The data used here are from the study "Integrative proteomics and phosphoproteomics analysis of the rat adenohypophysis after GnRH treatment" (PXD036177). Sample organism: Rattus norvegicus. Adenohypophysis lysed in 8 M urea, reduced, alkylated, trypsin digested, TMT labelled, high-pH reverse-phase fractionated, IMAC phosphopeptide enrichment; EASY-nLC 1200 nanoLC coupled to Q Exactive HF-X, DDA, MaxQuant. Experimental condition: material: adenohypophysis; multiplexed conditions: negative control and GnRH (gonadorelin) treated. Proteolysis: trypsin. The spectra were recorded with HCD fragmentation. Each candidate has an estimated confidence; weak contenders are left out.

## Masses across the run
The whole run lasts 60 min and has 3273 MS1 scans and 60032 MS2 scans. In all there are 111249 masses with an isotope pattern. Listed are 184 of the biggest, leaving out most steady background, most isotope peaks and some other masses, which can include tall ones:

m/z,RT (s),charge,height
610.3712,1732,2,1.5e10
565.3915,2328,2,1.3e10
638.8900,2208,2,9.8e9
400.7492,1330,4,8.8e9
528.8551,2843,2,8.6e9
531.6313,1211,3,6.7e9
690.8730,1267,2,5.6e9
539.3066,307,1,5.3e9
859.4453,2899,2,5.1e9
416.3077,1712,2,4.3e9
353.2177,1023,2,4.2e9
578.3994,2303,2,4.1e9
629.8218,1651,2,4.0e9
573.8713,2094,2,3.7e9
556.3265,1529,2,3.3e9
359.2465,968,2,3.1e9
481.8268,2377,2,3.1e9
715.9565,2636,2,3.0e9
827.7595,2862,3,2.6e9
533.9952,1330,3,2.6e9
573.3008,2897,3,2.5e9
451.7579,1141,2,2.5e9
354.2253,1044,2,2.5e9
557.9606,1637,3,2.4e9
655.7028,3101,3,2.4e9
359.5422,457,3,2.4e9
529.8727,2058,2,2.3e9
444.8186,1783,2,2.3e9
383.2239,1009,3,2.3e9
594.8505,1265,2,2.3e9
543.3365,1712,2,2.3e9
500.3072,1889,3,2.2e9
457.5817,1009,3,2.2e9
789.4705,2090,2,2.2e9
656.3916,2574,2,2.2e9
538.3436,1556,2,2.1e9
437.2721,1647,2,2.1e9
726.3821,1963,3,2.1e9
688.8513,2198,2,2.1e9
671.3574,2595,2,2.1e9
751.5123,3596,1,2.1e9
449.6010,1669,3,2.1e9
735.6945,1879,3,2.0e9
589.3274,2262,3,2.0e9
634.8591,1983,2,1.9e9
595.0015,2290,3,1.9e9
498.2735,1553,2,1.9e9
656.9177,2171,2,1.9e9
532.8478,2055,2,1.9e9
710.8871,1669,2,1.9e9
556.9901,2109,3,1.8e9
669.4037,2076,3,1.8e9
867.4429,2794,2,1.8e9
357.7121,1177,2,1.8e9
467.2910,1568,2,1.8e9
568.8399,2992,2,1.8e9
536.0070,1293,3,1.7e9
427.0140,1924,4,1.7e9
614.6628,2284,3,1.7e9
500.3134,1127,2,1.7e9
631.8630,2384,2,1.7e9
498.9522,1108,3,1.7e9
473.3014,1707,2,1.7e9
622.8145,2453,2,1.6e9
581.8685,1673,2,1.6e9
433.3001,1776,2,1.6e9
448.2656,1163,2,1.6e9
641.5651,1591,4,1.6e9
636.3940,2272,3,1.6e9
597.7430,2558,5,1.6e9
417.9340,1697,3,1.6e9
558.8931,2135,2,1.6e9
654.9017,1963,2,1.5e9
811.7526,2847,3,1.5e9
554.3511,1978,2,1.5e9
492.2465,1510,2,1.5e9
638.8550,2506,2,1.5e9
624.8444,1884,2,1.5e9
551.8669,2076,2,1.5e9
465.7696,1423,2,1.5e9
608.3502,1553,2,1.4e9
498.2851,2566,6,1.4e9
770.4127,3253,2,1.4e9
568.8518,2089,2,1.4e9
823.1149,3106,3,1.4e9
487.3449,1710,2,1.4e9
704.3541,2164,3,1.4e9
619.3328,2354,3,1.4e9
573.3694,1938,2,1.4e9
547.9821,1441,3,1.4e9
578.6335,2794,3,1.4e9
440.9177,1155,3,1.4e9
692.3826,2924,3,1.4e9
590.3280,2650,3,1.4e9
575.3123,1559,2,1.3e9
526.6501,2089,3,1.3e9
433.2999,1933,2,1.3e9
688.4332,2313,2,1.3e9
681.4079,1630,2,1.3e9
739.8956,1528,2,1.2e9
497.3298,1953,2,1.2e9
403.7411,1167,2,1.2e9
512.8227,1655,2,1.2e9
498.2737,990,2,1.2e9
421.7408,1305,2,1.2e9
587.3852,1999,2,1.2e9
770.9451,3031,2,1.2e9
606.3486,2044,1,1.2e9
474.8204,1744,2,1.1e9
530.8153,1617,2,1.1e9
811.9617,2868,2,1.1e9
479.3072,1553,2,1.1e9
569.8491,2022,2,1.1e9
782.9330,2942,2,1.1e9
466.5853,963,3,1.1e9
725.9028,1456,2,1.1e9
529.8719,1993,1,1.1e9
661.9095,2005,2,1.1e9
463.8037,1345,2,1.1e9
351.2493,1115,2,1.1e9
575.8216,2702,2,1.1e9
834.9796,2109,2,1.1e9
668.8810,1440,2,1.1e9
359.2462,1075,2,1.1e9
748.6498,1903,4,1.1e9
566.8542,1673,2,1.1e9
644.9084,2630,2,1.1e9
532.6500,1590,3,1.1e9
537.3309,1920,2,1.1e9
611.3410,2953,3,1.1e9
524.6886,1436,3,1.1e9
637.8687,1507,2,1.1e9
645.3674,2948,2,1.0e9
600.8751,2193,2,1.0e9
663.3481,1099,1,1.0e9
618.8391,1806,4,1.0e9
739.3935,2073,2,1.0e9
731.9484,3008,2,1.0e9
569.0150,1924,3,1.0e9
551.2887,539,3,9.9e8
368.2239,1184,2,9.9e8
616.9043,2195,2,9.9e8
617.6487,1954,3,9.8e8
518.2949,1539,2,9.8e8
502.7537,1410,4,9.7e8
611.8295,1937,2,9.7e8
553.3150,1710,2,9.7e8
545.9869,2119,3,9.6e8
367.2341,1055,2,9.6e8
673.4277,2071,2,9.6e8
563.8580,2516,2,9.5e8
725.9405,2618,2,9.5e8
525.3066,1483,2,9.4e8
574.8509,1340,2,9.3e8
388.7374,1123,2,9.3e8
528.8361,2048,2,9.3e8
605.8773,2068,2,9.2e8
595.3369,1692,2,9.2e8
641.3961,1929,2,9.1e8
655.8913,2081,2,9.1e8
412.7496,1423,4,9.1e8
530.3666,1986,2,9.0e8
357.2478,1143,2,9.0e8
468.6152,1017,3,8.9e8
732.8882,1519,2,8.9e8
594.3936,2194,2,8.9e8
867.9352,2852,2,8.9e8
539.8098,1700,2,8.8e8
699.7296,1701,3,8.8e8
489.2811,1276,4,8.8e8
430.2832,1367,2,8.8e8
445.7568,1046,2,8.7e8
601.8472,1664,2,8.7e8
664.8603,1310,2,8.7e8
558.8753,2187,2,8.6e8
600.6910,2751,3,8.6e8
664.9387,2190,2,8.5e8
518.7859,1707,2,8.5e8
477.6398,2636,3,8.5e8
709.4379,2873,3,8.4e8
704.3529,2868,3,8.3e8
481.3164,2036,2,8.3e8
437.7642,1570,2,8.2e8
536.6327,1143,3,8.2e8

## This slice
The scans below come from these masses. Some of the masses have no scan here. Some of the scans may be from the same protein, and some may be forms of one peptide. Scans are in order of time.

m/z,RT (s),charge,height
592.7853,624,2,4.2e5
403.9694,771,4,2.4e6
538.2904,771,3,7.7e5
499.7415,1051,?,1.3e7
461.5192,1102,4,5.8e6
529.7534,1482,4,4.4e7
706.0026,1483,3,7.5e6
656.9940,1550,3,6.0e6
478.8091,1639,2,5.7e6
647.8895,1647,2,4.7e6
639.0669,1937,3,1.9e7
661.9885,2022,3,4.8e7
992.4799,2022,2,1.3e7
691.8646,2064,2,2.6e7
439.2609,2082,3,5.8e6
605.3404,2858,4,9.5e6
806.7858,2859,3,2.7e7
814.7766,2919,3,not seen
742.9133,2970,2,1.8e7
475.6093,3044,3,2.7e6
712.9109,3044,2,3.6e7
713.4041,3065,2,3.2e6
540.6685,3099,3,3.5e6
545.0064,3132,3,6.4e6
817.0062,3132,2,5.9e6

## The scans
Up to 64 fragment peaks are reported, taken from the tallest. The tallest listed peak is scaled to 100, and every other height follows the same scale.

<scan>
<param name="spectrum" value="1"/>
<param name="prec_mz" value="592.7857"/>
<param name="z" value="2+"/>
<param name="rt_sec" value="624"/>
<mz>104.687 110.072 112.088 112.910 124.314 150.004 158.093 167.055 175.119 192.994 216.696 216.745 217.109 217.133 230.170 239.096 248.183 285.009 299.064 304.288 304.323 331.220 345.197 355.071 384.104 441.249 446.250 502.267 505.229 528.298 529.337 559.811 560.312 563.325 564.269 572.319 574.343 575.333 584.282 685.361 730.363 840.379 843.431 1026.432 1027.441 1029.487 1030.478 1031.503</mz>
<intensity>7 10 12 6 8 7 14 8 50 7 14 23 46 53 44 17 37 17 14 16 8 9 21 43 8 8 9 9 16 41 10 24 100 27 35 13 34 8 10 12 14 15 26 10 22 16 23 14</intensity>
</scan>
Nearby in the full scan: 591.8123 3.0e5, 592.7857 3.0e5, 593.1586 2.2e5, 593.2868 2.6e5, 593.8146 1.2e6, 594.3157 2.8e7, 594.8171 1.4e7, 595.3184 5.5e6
Candidate peptides: no confident match

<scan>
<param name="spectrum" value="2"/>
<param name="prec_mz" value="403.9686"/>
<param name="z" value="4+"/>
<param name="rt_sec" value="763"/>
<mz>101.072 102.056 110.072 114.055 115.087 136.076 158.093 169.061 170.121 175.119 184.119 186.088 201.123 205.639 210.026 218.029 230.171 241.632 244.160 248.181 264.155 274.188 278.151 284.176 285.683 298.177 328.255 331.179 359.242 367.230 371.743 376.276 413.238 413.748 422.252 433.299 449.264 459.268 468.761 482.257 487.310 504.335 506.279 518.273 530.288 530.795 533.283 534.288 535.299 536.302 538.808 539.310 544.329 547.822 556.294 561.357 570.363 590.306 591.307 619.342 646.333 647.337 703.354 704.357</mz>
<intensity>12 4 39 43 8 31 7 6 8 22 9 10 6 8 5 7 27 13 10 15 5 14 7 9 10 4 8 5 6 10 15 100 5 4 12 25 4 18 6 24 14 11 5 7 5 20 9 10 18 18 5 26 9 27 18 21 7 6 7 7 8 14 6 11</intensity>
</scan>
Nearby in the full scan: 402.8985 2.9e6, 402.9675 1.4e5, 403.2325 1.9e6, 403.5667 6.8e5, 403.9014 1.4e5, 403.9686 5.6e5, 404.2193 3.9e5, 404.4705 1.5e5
Candidate peptides:
#1 (tmt)-HDLETAM(ox)HGK(tmt) 99%
Protein: CAP-Gly domain-containing linker protein 2 (Clip2, O55156)
Ion assignments: y1 = 376.28 | y2 = 433.30 | y3 = 570.36 | y3^2 = 285.68 | b1 = 367.23 | b1^2 = 184.12 | b2 = 482.26 | b2^2 = 241.63 | b3^2 = 298.18 | immonium E = 102.06 | immonium H = 110.07 | whole tag = 230.17

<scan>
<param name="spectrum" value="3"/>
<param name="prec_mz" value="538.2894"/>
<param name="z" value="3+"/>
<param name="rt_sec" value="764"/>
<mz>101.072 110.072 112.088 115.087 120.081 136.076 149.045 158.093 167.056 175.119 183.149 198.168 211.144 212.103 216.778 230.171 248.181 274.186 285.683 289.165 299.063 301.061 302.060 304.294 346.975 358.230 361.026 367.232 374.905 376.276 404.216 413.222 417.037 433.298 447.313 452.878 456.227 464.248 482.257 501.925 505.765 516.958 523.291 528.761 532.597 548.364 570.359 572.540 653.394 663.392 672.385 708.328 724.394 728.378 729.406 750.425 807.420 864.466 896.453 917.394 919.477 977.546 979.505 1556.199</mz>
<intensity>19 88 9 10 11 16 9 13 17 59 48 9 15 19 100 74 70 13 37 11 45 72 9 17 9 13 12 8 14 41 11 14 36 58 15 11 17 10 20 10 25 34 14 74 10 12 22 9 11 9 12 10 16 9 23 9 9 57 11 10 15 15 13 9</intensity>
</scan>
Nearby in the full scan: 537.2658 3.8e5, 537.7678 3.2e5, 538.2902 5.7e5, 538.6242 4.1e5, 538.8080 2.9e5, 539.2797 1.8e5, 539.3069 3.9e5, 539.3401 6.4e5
Same neutral mass as scan 2, at another charge and at about the same time. Shared peaks include scan 2's b1, b2, y1, y2, y3 and y3^2.
Candidate peptides:
#1 (tmt)-HDLETAM(ox)HGK(tmt) 99%
Protein: CAP-Gly domain-containing linker protein 2 (Clip2, O55156)
Ion assignments: y1 = 376.28 | y2 = 433.30 | y3 = 570.36 | y3^2 = 285.68 | b1 = 367.23 | b2 = 482.26 | b4 = 724.39 | b5^2 = 413.22 | y4-64 = 653.39 | b2-18 = 464.25 | b3-18^2 = 289.17 | b5-18 = 807.42 | b5-18^2 = 404.22 | b7-64 = 979.51 | precursor-64^3 = 516.96 | immonium H = 110.07 | whole tag = 230.17

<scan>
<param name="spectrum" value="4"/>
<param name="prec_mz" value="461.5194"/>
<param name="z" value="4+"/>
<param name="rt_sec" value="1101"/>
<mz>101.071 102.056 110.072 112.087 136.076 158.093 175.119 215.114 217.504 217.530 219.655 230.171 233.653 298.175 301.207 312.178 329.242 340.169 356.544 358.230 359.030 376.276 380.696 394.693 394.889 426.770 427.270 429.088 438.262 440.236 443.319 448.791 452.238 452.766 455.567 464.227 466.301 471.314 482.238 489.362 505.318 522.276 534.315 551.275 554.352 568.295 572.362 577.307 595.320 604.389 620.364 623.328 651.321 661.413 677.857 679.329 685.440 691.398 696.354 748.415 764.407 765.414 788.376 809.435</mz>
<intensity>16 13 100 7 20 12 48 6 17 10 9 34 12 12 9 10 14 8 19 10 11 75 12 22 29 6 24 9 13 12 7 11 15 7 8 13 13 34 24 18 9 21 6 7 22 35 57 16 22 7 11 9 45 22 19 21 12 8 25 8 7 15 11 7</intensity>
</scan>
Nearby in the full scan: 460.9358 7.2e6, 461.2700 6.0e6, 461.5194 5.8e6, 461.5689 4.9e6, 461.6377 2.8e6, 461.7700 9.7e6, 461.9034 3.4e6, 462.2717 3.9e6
Candidate peptides:
#1 (tmt)-VHEK(tmt)DN(deam)GDIK(tmt) 98%
Protein: Signal peptidase complex catalytic subunit SEC11C (Sec11c, Q9WTR7)
Ion assignments: y1 = 376.28 | y2 = 489.36 | y3 = 604.39 | y4 = 661.41 | b1 = 329.24 | b2 = 466.30 | b2^2 = 233.65 | b3^2 = 298.18 | b5^2 = 534.32 | b5^3 = 356.54 | b6^3 = 394.89 | b8^2 = 677.86 | b8^3 = 452.24 | immonium E = 102.06 | immonium H = 110.07 | whole tag = 230.17

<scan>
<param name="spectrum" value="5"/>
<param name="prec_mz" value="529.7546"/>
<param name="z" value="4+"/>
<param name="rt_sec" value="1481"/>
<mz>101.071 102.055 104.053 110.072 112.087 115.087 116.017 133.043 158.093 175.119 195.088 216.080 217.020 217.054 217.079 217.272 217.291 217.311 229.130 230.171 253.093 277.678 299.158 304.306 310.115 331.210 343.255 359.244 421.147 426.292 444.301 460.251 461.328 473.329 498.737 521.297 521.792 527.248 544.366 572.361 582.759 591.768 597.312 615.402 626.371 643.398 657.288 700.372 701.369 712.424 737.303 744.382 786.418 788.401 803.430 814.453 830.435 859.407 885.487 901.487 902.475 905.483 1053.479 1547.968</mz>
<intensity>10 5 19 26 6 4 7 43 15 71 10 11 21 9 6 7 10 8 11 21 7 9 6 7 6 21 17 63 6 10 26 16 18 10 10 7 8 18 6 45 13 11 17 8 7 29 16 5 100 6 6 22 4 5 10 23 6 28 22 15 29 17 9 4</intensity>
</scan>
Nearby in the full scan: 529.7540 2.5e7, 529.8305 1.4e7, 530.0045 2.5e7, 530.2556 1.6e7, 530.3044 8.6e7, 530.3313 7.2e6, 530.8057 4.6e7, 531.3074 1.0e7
Candidate peptides:
#1 (tmt)-LTQAC(cam)MEGHDFHEGVR 99%
Protein: 3-hydroxyisobutyryl-CoA hydrolase, mitochondrial (Hibch, Q5XIE6)
Ion assignments: y1 = 175.12 | y3 = 331.21 | y4 = 460.25 | y5 = 597.31 | y5^2 = 299.16 | y6 = 744.38 | y7 = 859.41 | y8^2 = 498.74 | y9 = 1053.48 | y9^2 = 527.25 | y10^2 = 591.77 | y11^2 = 657.29 | y12^2 = 737.30 | b1 = 343.26 | b2 = 444.30 | b3 = 572.36 | b4 = 643.40 | b5 = 803.43 | y1-17 = 158.09 | y10-18^2 = 582.76 | b2-18 = 426.29 | b4-17 = 626.37 | a3 = 544.37 | a4 = 615.40 | internal GH = 195.09 | internal HD = 253.09 | internal GHD = 310.12 | immonium Q = 101.07 | immonium E = 102.06 | immonium M = 104.05 | immonium H = 110.07 | immonium R-17 = 112.09 | immonium C(cam) = 133.04 | whole tag = 230.17

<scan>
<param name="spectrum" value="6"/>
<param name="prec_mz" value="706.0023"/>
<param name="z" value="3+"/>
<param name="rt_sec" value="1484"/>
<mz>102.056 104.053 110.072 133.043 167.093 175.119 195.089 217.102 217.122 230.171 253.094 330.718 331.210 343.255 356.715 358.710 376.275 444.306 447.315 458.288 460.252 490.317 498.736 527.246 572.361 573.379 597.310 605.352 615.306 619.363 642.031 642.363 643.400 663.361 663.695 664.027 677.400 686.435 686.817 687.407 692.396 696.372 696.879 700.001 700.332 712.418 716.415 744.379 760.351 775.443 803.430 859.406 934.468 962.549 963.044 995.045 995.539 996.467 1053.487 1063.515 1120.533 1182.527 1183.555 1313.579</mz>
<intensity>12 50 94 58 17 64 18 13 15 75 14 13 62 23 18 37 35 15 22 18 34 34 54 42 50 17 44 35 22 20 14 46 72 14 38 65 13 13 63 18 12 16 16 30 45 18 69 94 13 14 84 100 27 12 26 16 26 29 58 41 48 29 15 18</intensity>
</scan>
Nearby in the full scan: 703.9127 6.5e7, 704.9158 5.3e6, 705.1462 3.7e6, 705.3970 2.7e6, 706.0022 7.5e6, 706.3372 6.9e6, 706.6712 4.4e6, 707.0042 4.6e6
Same neutral mass as scan 5, in a different charge state and at about the same time. Recurring here: scan 5's y3, y4, y5, y6, y7, y8^2, y9 and y9^2.
Candidate peptides:
#1 (tmt)-LTQAC(cam)MEGHDFHEGVR 99%
Protein: 3-hydroxyisobutyryl-CoA hydrolase, mitochondrial (Hibch, Q5XIE6)
Ion assignments: y1 = 175.12 | y3 = 331.21 | y4 = 460.25 | y5 = 597.31 | y6 = 744.38 | y7 = 859.41 | y8 = 996.47 | y8^2 = 498.74 | y9 = 1053.49 | y9^2 = 527.25 | y10 = 1182.53 | y11 = 1313.58 | b1 = 343.26 | b2 = 444.31 | b3 = 572.36 | b4 = 643.40 | b5 = 803.43 | b6 = 934.47 | b7 = 1063.52 | b8 = 1120.53 | b10^2 = 686.82 | b11^2 = 760.35 | precursor-18^3 = 700.00 | precursor-17^3 = 700.33 | internal GH-28 = 167.09 | internal GH = 195.09 | internal HD = 253.09 | immonium E = 102.06 | immonium M = 104.05 | immonium H = 110.07 | immonium C(cam) = 133.04 | whole tag = 230.17

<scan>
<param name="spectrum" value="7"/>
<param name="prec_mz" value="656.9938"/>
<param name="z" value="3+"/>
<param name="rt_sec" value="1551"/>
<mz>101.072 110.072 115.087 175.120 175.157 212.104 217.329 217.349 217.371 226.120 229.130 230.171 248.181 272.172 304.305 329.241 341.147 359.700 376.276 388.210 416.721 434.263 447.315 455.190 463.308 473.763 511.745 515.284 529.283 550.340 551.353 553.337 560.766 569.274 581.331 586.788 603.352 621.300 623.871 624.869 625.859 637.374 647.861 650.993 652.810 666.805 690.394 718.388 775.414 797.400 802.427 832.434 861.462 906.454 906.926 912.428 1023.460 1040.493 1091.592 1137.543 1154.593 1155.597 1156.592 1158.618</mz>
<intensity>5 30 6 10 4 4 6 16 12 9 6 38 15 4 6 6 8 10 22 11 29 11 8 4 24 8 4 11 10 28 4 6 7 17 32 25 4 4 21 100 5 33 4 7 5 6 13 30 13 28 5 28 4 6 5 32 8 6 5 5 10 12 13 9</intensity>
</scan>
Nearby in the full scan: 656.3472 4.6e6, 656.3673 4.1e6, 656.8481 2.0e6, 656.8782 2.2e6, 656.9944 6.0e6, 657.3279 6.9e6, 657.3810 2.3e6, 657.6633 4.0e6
Candidate peptides:
#1 (tmt)-GFFHGGPQDC(cam)SSSK(tmt) 99%
Protein: Receptor-interacting serine/threonine-protein kinase 2 (Ripk2, A6IIB5)
Ion assignments: y1 = 376.28 | y2 = 463.31 | y3 = 550.34 | y4 = 637.37 | y5 = 797.40 | y6 = 912.43 | y7 = 1040.49 | y8 = 1137.54 | y8^2 = 569.27 | b2 = 434.26 | b3 = 581.33 | b4 = 718.39 | b4^2 = 359.70 | b5 = 775.41 | b5^2 = 388.21 | b6 = 832.43 | b6^2 = 416.72 | b8^2 = 529.28 | b9^2 = 586.79 | b10^2 = 666.81 | y7-17 = 1023.46 | y7-18^2 = 511.75 | y8-17^2 = 560.77 | a3 = 553.34 | a4 = 690.39 | precursor-18^3 = 650.99 | internal GGP = 212.10 | internal PQ = 226.12 | internal PQD = 341.15 | immonium Q = 101.07 | immonium H = 110.07 | whole tag = 230.17

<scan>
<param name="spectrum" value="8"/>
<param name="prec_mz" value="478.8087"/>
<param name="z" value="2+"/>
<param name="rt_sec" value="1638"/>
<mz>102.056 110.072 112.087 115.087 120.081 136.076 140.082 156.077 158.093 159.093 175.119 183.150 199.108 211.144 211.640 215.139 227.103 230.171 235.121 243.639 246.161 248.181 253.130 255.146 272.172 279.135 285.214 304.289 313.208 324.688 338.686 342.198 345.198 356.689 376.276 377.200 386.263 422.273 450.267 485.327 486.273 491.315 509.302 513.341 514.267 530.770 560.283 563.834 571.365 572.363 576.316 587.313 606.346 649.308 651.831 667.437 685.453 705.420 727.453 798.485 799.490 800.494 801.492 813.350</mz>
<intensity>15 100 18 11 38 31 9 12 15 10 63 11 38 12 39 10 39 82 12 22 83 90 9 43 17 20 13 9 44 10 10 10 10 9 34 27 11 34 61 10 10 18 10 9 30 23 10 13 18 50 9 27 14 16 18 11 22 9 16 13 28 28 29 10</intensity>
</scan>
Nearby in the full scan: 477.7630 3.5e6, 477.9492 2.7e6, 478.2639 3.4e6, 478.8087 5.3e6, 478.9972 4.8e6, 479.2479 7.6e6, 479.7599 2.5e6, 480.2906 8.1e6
Candidate peptides:
#1 (tmt)-GVVSIPR 95%
Protein: Apolipoprotein B-100 (Apob, Q7TMA5)
Ion assignments: y1 = 175.12 | y2 = 272.17 | y5 = 571.37 | b2 = 386.26 | b3 = 485.33 | b4 = 572.36 | b5 = 685.45 | y1-17 = 158.09 | y2-17 = 255.15 | b5-18 = 667.44 | immonium R-17 = 112.09 | whole tag = 230.17

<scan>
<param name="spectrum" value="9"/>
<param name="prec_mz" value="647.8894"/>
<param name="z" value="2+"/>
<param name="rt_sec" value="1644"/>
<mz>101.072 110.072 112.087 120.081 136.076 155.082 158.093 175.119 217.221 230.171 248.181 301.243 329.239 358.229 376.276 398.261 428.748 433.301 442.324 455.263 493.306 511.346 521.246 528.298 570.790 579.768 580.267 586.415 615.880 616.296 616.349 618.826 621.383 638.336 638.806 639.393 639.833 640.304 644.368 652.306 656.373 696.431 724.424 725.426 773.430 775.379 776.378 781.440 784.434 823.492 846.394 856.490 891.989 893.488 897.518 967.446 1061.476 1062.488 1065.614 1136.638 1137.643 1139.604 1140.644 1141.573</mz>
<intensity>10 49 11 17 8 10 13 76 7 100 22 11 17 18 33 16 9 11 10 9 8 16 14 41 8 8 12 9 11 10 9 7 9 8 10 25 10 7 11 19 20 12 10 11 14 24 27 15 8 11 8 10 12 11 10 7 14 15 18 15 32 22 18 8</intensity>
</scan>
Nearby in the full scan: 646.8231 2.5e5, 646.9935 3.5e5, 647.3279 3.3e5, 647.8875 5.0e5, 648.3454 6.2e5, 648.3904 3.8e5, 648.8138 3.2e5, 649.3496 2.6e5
Candidate peptides:
#1 (tmt)-PALQPSPSIR 99%
Protein: Potential RabGAP (Tbc1d10a, Q566D9)
Ion assignments: y1 = 175.12 | y6 = 656.37 | y7 = 784.43 | y8 = 897.52 | b2 = 398.26 | b3 = 511.35 | b6 = 823.49 | y1-17 = 158.09 | y4-17 = 455.26 | immonium Q = 101.07 | immonium R-17 = 112.09 | whole tag = 230.17

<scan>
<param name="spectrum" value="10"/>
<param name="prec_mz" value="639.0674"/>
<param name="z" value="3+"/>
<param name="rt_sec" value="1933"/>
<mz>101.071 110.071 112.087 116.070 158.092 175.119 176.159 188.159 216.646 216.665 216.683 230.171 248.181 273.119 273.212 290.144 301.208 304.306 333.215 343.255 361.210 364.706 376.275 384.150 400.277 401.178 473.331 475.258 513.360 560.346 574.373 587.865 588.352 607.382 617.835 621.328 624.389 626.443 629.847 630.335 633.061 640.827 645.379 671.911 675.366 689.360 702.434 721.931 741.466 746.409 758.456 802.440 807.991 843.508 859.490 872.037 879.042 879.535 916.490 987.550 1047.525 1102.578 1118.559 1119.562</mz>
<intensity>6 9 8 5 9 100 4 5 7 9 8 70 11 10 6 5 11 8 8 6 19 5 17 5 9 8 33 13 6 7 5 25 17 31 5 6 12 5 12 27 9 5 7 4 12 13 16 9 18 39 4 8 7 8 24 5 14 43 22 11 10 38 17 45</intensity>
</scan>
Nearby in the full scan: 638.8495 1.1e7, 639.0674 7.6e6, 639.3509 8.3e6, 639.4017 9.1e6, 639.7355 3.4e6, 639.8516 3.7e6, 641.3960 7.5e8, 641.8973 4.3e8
Candidate peptides:
#1 (tmt)-AVLIDK(tmt)DQTPK(tmt) 99%
Protein: 3-hydroxyisobutyryl-CoA hydrolase, mitochondrial (Hibch, Q5XIE6)
Ion assignments: y1 = 376.28 | y2 = 473.33 | y3 = 574.37 | y4 = 702.43 | y6^2 = 587.87 | y7^2 = 645.38 | y9^2 = 758.46 | y10^2 = 807.99 | b1 = 301.21 | b2 = 400.28 | b3 = 513.36 | b4 = 626.44 | b5 = 741.47 | b7^2 = 607.38 | b9^2 = 721.93 | a1 = 273.21 | precursor-18^3 = 633.06 | immonium Q = 101.07 | whole tag = 230.17
Looks chimeric with: (tmt)-MNLSAIQDR, charge 2, m/z 638.85; its peaks: y1 = 175.12 | y2 = 290.14 | b4 = 675.37 | y6 = 689.36 | b5 = 746.41 | y7 = 802.44 | b6 = 859.49 | y8 = 916.49 | b7 = 987.55 | b8 = 1102.58

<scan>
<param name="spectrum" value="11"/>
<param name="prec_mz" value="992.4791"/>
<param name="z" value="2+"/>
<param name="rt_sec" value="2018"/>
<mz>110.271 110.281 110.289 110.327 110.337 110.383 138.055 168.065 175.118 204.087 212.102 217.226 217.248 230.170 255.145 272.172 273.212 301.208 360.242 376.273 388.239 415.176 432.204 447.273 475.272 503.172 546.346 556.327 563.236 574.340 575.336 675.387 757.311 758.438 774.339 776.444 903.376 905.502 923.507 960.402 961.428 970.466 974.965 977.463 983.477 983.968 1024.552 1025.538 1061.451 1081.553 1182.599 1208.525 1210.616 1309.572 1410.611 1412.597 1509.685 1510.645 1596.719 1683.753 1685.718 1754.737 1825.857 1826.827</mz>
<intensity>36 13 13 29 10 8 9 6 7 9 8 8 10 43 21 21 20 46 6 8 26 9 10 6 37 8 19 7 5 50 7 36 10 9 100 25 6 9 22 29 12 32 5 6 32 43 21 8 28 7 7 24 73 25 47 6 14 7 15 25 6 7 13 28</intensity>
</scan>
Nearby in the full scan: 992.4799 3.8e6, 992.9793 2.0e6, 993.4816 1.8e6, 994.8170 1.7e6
Candidate peptides:
#1 (tmt)-ASSVTTFTGEPNMC(cam)PR 99%
Protein: Cysteine-rich protein 2 (Crip2, P36201)
Ion assignments: y1 = 175.12 | y2 = 272.17 | y3 = 432.20 | y6 = 774.34 | y7 = 903.38 | y8 = 960.40 | y9 = 1061.45 | y10 = 1208.53 | y11 = 1309.57 | y12 = 1410.61 | y13 = 1509.69 | y14 = 1596.72 | y15 = 1683.75 | b1 = 301.21 | b2 = 388.24 | b3 = 475.27 | b4 = 574.34 | b5 = 675.39 | b6 = 776.44 | b7 = 923.51 | b8 = 1024.55 | b10 = 1210.62 | y2-17 = 255.15 | y3-17 = 415.18 | y6-17 = 757.31 | b4-18 = 556.33 | b7-18 = 905.50 | a1 = 273.21 | a2 = 360.24 | a3 = 447.27 | a4 = 546.35 | precursor-18^2 = 983.48 | precursor-17^2 = 983.97 | internal PN = 212.10 | internal PNMC(cam) = 503.17 | whole tag = 230.17

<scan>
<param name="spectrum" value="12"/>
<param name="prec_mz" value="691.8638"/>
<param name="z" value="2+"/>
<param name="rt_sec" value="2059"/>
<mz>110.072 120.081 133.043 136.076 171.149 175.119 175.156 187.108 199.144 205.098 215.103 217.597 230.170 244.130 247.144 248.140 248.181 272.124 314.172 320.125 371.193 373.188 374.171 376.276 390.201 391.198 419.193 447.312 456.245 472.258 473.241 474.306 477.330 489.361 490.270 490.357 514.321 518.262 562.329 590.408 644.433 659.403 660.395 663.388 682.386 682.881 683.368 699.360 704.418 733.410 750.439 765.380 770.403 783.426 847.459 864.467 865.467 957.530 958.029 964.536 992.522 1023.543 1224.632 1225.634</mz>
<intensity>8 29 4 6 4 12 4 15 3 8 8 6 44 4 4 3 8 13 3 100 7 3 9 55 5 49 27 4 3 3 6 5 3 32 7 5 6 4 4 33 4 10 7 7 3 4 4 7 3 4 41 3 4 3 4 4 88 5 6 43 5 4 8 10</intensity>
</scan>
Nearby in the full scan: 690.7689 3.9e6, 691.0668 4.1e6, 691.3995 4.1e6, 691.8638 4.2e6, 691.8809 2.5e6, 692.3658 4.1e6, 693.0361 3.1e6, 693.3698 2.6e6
Candidate peptides:
#1 FGDVVDC(cam)TLK(tmt) 99%
Protein: Heterogeneous nuclear ribonucleoprotein D0 (Hnrnpd, Q9JJ54)
Ion assignments: y1 = 376.28 | y2 = 489.36 | y3 = 590.41 | y4 = 750.44 | y5 = 865.47 | y6 = 964.54 | b2 = 205.10 | b3 = 320.13 | b4 = 419.19 | b5 = 518.26 | y4-17 = 733.41 | y5-18 = 847.46 | a4 = 391.20 | a5 = 490.27 | internal VV-28 = 171.15 | internal DV-28 = 187.11 | internal VV = 199.14 | internal DV = 215.10 | internal GDV = 272.12 | internal DVV = 314.17 | internal GDVV = 371.19 | immonium F = 120.08 | immonium C(cam) = 133.04 | whole tag = 230.17

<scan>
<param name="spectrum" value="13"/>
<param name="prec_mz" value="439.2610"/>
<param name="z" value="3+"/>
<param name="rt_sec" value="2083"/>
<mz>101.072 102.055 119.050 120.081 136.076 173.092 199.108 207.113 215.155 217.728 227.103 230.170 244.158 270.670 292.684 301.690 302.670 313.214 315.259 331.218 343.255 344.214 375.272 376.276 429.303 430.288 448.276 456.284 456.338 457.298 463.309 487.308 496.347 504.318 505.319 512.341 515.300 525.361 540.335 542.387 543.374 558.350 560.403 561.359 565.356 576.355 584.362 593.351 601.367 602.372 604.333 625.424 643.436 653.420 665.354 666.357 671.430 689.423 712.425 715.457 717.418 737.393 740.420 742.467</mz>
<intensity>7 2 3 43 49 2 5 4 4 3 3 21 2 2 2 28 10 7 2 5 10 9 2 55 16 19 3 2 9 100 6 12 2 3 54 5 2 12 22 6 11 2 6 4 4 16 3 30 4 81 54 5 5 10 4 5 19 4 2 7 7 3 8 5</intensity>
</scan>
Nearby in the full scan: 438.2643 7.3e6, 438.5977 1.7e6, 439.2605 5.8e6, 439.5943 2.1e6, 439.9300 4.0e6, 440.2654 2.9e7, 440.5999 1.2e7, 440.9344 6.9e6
Candidate peptides:
#1 (tmt)-TVYFAEK(tmt) 90%
Protein: Cysteine-rich protein 2 (Crip2, P36201)
Ion assignments: y1 = 376.28 | y2 = 505.32 | y3 = 576.36 | b1 = 331.22 | b2 = 430.29 | b3 = 593.35 | b4 = 740.42 | y2-18 = 487.31 | y2-18^2 = 244.16 | y3-18 = 558.35 | a3 = 565.36 | a4 = 712.43 | immonium E = 102.06 | immonium F = 120.08 | immonium Y = 136.08 | whole tag = 230.17

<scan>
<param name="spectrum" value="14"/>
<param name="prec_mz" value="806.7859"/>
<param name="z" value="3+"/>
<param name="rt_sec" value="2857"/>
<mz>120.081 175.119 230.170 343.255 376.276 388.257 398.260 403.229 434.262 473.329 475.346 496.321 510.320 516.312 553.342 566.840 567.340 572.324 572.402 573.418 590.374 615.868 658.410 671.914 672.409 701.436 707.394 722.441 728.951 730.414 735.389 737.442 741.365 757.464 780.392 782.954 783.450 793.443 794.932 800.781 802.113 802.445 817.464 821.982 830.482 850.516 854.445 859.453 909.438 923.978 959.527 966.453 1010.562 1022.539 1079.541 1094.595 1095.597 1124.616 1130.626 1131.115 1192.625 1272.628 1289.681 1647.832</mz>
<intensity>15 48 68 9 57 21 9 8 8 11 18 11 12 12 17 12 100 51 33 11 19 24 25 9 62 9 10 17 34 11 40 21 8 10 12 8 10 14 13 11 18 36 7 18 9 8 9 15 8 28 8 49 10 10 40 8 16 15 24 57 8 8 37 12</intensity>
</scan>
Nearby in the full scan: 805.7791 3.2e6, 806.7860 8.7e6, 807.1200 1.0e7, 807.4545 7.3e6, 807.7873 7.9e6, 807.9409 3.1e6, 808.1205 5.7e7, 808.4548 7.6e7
Candidate peptides:
#1 (tmt)-GFC(cam)FITFK(tmt)EEEPVK(tmt) 99%
Protein: Heterogeneous nuclear ribonucleoprotein D0 (Hnrnpd, Q9JJ54)
Ion assignments: y1 = 376.28 | y2 = 475.35 | y3 = 572.40 | y4 = 701.44 | y5 = 830.48 | y6 = 959.53 | y9^2 = 782.95 | b2 = 434.26 | b4 = 741.37 | b5 = 854.45 | b8^2 = 730.41 | b9^2 = 794.93 | b10^2 = 859.45 | b11^2 = 923.98 | precursor-18^3 = 800.78 | immonium F = 120.08 | whole tag = 230.17 | y9^2 iso1 = 783.45

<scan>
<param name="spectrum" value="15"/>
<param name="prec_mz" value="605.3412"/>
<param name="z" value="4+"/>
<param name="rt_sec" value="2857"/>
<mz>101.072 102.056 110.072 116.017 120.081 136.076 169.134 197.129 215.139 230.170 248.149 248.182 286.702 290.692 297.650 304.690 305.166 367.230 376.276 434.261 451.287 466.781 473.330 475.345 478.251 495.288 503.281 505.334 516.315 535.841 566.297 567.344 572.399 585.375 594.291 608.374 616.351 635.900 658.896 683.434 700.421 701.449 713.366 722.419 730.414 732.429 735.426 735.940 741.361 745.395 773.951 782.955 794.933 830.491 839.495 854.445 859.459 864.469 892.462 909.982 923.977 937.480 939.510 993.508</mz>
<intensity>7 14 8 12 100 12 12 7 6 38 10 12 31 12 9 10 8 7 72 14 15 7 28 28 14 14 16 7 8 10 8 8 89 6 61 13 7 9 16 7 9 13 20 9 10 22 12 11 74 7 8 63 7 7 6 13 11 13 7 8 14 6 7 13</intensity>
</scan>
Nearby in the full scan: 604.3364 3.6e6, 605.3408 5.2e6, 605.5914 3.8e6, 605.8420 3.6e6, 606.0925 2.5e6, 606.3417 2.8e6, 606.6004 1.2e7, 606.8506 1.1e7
Same neutral mass as scan 14, at another charge and at about the same time. The peaks in common include scan 14's b9^2, b10^2, b11^2, y1, y2, y3, y5 and y9^2.
Candidate peptides:
#1 (tmt)-GFC(cam)FITFK(tmt)EEEPVK(tmt) 99%
Protein: Heterogeneous nuclear ribonucleoprotein D0 (Hnrnpd, Q9JJ54)
Ion assignments: y1 = 376.28 | y2 = 475.35 | y3 = 572.40 | y3^2 = 286.70 | y5 = 830.49 | y7^2 = 658.90 | y8^2 = 732.43 | y9^2 = 782.96 | y10^2 = 839.50 | b2 = 434.26 | b3 = 594.29 | b4 = 741.36 | b5 = 854.45 | b8^2 = 730.41 | b9^2 = 794.93 | b10^2 = 859.46 | b11^2 = 923.98 | y4-18 = 683.43 | y9-18^2 = 773.95 | b6-18 = 937.48 | a3 = 566.30 | a4 = 713.37 | internal PV-28 = 169.13 | internal PV = 197.13 | internal IT = 215.14 | internal FK(tmt) = 505.33 | internal K(tmt)EE = 616.35 | internal TFK(tmt)E = 735.43 | internal K(tmt)EEE = 745.40 | immonium E = 102.06 | immonium F = 120.08 | whole tag = 230.17

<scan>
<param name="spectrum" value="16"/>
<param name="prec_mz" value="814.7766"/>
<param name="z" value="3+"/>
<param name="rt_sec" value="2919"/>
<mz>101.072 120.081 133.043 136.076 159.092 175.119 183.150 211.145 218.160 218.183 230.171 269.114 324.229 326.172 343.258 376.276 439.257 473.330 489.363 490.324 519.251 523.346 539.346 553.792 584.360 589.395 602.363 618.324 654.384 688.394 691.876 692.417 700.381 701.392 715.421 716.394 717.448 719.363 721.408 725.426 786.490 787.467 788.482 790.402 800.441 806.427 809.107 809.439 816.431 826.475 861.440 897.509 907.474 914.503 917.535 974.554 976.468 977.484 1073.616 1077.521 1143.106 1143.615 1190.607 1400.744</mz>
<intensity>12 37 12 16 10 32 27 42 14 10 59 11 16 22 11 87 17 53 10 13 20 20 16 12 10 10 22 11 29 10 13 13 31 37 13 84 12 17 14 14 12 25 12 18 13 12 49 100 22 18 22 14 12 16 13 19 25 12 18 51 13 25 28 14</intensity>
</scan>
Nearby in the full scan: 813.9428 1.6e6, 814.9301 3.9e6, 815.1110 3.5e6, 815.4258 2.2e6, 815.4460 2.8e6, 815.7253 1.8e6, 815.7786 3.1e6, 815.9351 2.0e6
Candidate peptides:
#1 (tmt)-FLVQAEGVQQSEATAMFK(tmt) 99%
Protein: Apolipoprotein B-100 (Apob, Q7TMA5)
Ion assignments: y1 = 376.28 | y2 = 523.35 | y3 = 654.38 | y4 = 725.43 | y5 = 826.48 | y6 = 897.51 | b2 = 490.32 | b3 = 589.40 | b4 = 717.45 | b5 = 788.48 | b6 = 917.54 | b7 = 974.55 | b8 = 1073.62 | y5-17 = 809.44 | precursor-17^3 = 809.11 | immonium Q = 101.07 | immonium F = 120.08 | whole tag = 230.17

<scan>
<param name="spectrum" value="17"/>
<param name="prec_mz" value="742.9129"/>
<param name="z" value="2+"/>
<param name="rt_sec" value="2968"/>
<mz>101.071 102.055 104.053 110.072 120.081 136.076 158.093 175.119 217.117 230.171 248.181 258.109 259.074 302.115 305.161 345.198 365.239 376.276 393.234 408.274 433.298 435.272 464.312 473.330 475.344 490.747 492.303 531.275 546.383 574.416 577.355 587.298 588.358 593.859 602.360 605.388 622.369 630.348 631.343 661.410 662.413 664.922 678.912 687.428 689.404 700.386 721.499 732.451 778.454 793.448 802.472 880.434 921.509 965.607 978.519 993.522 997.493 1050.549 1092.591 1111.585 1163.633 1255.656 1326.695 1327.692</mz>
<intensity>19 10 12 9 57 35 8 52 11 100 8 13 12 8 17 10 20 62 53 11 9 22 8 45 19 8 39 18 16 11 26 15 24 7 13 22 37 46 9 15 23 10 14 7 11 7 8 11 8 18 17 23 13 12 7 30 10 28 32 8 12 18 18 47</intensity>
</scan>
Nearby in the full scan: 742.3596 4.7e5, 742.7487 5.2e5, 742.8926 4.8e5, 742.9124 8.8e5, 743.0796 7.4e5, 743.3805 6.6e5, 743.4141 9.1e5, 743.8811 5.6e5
Candidate peptides:
#1 (tmt)-YVLGMQELFR 99%
Protein: THO complex subunit 3 (Thoc3, A0ABZ3NNN9)
Ion assignments: y1 = 175.12 | y3 = 435.27 | y7 = 880.43 | y8 = 993.52 | y9 = 1092.59 | b1 = 393.23 | b2 = 492.30 | b3 = 605.39 | b4 = 662.41 | b5 = 793.45 | b6 = 921.51 | b7 = 1050.55 | b8 = 1163.63 | y1-17 = 158.09 | y2-17 = 305.16 | a1 = 365.24 | a2 = 464.31 | immonium Q = 101.07 | immonium E = 102.06 | immonium M = 104.05 | immonium F = 120.08 | immonium Y = 136.08 | whole tag = 230.17

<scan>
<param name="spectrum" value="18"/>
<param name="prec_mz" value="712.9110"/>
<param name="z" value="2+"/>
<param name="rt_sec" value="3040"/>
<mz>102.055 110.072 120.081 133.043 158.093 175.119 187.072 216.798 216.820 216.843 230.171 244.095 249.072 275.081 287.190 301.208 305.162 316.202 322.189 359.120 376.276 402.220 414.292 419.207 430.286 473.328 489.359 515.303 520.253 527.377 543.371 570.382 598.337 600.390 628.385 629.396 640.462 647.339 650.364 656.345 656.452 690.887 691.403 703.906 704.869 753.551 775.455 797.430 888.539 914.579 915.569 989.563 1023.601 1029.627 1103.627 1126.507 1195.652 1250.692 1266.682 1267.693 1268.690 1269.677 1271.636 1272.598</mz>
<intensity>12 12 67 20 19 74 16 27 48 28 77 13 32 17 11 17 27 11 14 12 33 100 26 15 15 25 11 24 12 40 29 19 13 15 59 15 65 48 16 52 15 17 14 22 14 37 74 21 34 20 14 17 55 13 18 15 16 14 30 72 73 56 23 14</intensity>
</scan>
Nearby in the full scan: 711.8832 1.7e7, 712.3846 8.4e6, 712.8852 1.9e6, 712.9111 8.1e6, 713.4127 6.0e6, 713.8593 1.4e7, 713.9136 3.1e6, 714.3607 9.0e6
Candidate peptides:
#1 (tmt)-GDLLFLTNFR 99%
Protein: Signal peptidase complex catalytic subunit SEC11C (Sec11c, Q9WTR7)
Ion assignments: y1 = 175.12 | y2 = 322.19 | y5 = 650.36 | y6 = 797.43 | y8 = 1023.60 | b1 = 287.19 | b2 = 402.22 | b3 = 515.30 | b4 = 628.39 | b5 = 775.46 | b6 = 888.54 | b8 = 1103.63 | b9 = 1250.69 | y1-17 = 158.09 | y2-17 = 305.16 | y3-17 = 419.21 | y4-17 = 520.25 | a4 = 600.39 | precursor-18^2 = 703.91 | immonium F = 120.08 | whole tag = 230.17

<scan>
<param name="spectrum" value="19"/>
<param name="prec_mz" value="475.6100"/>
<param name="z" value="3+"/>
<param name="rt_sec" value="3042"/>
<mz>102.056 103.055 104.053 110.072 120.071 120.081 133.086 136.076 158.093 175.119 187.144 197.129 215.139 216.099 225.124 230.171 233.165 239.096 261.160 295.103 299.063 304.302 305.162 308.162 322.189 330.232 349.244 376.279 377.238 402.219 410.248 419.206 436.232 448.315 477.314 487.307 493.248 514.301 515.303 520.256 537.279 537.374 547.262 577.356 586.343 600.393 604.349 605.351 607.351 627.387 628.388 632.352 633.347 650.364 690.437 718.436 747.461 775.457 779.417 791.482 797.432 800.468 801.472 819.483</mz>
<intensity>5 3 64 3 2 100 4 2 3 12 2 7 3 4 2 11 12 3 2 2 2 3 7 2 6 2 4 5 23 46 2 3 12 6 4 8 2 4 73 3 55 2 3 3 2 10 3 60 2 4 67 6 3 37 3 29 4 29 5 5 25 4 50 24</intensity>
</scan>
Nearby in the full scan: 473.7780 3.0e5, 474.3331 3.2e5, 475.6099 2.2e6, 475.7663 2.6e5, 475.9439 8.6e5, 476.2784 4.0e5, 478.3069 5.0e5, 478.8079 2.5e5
The same neutral mass as scan 18, in a different charge state and at about the same time. Shared peaks include that scan's b2, b3, b4, b5, y1, y2, y5 and y6.
Candidate peptides:
#1 (tmt)-GDLLFLTNFR 99%
Protein: Signal peptidase complex catalytic subunit SEC11C (Sec11c, Q9WTR7)
Ion assignments: y1 = 175.12 | y2 = 322.19 | y3 = 436.23 | y4 = 537.28 | y5 = 650.36 | y6 = 797.43 | b2 = 402.22 | b3 = 515.30 | b4 = 628.39 | b5 = 775.46 | y1-17 = 158.09 | y2-17 = 305.16 | y3-17 = 419.21 | y4-17 = 520.26 | y5-18 = 632.35 | y6-18 = 779.42 | a3 = 487.31 | a4 = 600.39 | a5 = 747.46 | internal LT-28 = 187.14 | internal LT-18 = 197.13 | internal LT = 215.14 | internal TN = 216.10 | internal LF-28 = 233.17 | internal LF = 261.16 | immonium F = 120.08 | whole tag = 230.17

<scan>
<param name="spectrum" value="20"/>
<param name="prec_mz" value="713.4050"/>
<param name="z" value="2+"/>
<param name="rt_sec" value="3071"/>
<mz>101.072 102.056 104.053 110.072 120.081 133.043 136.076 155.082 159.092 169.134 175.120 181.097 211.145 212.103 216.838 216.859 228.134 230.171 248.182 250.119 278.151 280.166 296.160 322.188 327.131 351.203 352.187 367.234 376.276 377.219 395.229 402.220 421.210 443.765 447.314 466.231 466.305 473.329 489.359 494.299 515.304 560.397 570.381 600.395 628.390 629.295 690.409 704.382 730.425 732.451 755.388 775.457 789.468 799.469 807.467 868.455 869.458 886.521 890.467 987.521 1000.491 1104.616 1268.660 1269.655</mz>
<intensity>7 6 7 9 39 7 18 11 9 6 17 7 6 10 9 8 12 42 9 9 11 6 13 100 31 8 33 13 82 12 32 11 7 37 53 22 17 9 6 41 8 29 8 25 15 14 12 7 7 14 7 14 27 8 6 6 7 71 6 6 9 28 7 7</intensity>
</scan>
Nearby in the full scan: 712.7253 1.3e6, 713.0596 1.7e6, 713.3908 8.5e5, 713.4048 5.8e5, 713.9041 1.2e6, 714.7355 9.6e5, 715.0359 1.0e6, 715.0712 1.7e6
Compared with scan 19, this peptide measures about 0.99 Da heavier. Shared peaks include that scan's b2, b3, b4, b5, y1 and y2.
Candidate peptides:
#1 (tmt)-GDLLFLTN(deam)FR 98%
Protein: Signal peptidase complex catalytic subunit SEC11C (Sec11c, Q9WTR7)
Ion assignments: y1 = 175.12 | y2 = 322.19 | b2 = 402.22 | b3 = 515.30 | b4 = 628.39 | b5 = 775.46 | b8 = 1104.62 | a4 = 600.40 | immonium F = 120.08 | whole tag = 230.17

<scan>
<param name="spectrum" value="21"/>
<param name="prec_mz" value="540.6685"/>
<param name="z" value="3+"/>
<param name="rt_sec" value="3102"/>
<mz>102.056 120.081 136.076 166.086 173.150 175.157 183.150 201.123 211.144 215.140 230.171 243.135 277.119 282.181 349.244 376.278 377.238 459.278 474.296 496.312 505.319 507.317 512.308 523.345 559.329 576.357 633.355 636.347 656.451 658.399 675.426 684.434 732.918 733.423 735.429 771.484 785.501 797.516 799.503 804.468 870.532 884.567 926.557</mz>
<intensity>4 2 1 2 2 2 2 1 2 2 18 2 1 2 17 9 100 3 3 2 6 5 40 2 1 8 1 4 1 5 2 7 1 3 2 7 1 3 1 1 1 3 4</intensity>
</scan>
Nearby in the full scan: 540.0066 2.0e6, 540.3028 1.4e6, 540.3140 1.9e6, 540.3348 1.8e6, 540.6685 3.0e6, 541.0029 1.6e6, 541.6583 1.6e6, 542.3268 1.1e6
Candidate peptides: no peptide assigned

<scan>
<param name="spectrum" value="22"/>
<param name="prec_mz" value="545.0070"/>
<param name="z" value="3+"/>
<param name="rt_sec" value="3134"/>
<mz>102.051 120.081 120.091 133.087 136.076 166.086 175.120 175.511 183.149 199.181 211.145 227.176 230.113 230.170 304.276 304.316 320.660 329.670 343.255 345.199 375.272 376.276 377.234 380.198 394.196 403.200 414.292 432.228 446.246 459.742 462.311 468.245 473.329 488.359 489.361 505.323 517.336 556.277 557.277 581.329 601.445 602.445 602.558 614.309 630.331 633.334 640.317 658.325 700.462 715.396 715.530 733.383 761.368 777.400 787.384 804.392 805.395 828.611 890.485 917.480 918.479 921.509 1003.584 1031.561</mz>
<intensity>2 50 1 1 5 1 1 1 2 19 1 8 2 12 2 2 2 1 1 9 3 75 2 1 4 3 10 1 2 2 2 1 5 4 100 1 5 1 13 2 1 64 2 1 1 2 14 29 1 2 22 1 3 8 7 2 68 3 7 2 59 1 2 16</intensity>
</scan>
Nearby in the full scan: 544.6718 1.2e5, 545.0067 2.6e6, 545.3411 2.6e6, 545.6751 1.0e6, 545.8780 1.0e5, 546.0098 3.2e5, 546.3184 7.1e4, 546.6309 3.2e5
Candidate peptides:
#1 (tmt)-DPDTFLIIIK(tmt) 99%
Protein: 3-hydroxyisobutyryl-CoA hydrolase, mitochondrial (Hibch, Q5XIE6)
Ion assignments: y1 = 376.28 | y2 = 489.36 | y3 = 602.45 | y4 = 715.53 | y5 = 828.61 | b1 = 345.20 | b3 = 557.28 | b4 = 658.33 | b5 = 805.40 | b6 = 918.48 | b7 = 1031.56 | b4-18 = 640.32 | b5-18 = 787.38 | a4 = 630.33 | a5 = 777.40 | a6 = 890.49 | internal LI-28 = 199.18 | internal LI = 227.18 | immonium F = 120.08 | whole tag = 230.17

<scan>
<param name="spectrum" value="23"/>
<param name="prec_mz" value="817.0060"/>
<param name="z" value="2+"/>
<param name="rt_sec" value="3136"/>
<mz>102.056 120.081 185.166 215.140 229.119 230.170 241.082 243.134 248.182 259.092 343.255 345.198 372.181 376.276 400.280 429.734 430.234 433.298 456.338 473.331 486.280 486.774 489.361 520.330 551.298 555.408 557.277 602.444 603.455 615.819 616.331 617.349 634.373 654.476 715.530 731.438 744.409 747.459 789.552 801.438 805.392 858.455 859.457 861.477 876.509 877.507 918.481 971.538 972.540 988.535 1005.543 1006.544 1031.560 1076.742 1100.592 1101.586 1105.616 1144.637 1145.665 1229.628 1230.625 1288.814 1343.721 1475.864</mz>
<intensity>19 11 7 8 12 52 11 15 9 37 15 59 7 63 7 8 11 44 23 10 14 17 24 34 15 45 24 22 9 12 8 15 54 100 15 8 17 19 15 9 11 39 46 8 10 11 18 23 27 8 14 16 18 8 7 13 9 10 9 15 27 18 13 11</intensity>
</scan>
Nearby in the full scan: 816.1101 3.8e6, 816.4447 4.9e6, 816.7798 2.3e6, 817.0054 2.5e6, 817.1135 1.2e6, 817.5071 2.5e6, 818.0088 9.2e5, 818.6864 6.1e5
Same neutral mass as scan 22, at another charge and at about the same time. Shared peaks include that scan's b3, b5, b6, b7, y1, y2, y3 and y4.
Candidate peptides:
#1 (tmt)-DPDTFLIIIK(tmt) 99%
Protein: 3-hydroxyisobutyryl-CoA hydrolase, mitochondrial (Hibch, Q5XIE6)
Ion assignments: y1 = 376.28 | y2 = 489.36 | y3 = 602.44 | y4 = 715.53 | y7 = 1076.74 | y9 = 1288.81 | b1 = 345.20 | b3 = 557.28 | b5 = 805.39 | b6 = 918.48 | b7 = 1031.56 | b8 = 1144.64 | immonium F = 120.08 | whole tag = 230.17
Looks chimeric with: (tmt)-VAGTGEGGLEELVEELNSGK(tmt), charge 3, m/z 816.11; its peaks: y2 = 433.30 | y3 = 520.33 | y4 = 634.37 | b6 = 744.41 | y5 = 747.46 | b8 = 858.46 | b9 = 971.54 | y7 = 1005.54 | b11 = 1229.63

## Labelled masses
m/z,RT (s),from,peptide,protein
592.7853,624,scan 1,not assigned,-
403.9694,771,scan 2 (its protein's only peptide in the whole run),(tmt)-HDLETAM(ox)HGK(tmt),Clip2 (rests on one peptide)
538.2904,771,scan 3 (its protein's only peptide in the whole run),(tmt)-HDLETAM(ox)HGK(tmt),Clip2 (rests on one peptide)
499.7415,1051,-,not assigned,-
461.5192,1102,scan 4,(tmt)-VHEK(tmt)DN(deam)GDIK(tmt),Sec11c
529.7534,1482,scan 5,(tmt)-LTQAC(cam)MEGHDFHEGVR,Hibch
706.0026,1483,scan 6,(tmt)-LTQAC(cam)MEGHDFHEGVR,Hibch
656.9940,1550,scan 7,(tmt)-GFFHGGPQDC(cam)SSSK(tmt),Ripk2
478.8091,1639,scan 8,(tmt)-GVVSIPR,Apob
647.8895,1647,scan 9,(tmt)-PALQPSPSIR,Tbc1d10a
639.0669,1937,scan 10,(tmt)-AVLIDK(tmt)DQTPK(tmt),Hibch
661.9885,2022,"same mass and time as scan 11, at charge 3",(tmt)-ASSVTTFTGEPNMC(cam)PR,Crip2
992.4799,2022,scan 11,(tmt)-ASSVTTFTGEPNMC(cam)PR,Crip2
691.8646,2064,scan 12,FGDVVDC(cam)TLK(tmt),Hnrnpd
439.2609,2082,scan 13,(tmt)-TVYFAEK(tmt),Crip2
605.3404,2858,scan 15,(tmt)-GFC(cam)FITFK(tmt)EEEPVK(tmt),Hnrnpd
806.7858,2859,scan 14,(tmt)-GFC(cam)FITFK(tmt)EEEPVK(tmt),Hnrnpd
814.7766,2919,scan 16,(tmt)-FLVQAEGVQQSEATAMFK(tmt),Apob
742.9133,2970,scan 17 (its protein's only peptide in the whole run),(tmt)-YVLGMQELFR,Thoc3 (rests on one peptide)
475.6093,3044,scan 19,(tmt)-GDLLFLTNFR,Sec11c
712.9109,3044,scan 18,(tmt)-GDLLFLTNFR,Sec11c
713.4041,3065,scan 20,(tmt)-GDLLFLTN(deam)FR,Sec11c
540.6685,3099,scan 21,not assigned,-
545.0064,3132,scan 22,(tmt)-DPDTFLIIIK(tmt),Hibch
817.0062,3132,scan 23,(tmt)-DPDTFLIIIK(tmt),Hibch

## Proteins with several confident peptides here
- Scans 4, 18, 19 and 20: 2 peptides of Signal peptidase complex catalytic subunit SEC11C (Sec11c, Q9WTR7). These scans cover residues 76-85 and 113-122 of its 192 residues.
- Scans 5, 6, 10, 22 and 23: 3 peptides of 3-hydroxyisobutyryl-CoA hydrolase, mitochondrial (Hibch, Q5XIE6). These scans cover residues 77-86 and 331-357 of its 385 residues.
- Scans 8 and 16: 2 peptides of Apolipoprotein B-100 (Apob, Q7TMA5). These scans cover residues 1023-1040 and 1110-1116 of its 4743 residues.
- Scans 11 and 13: 2 peptides of Cysteine-rich protein 2 (Crip2, P36201). These scans cover residues 11-17 and 113-128 of its 208 residues.
- Scans 12, 14 and 15: 2 peptides of Heterogeneous nuclear ribonucleoprotein D0 (Hnrnpd, Q9JJ54). These scans cover residues 118-127 and 222-235 of its 353 residues.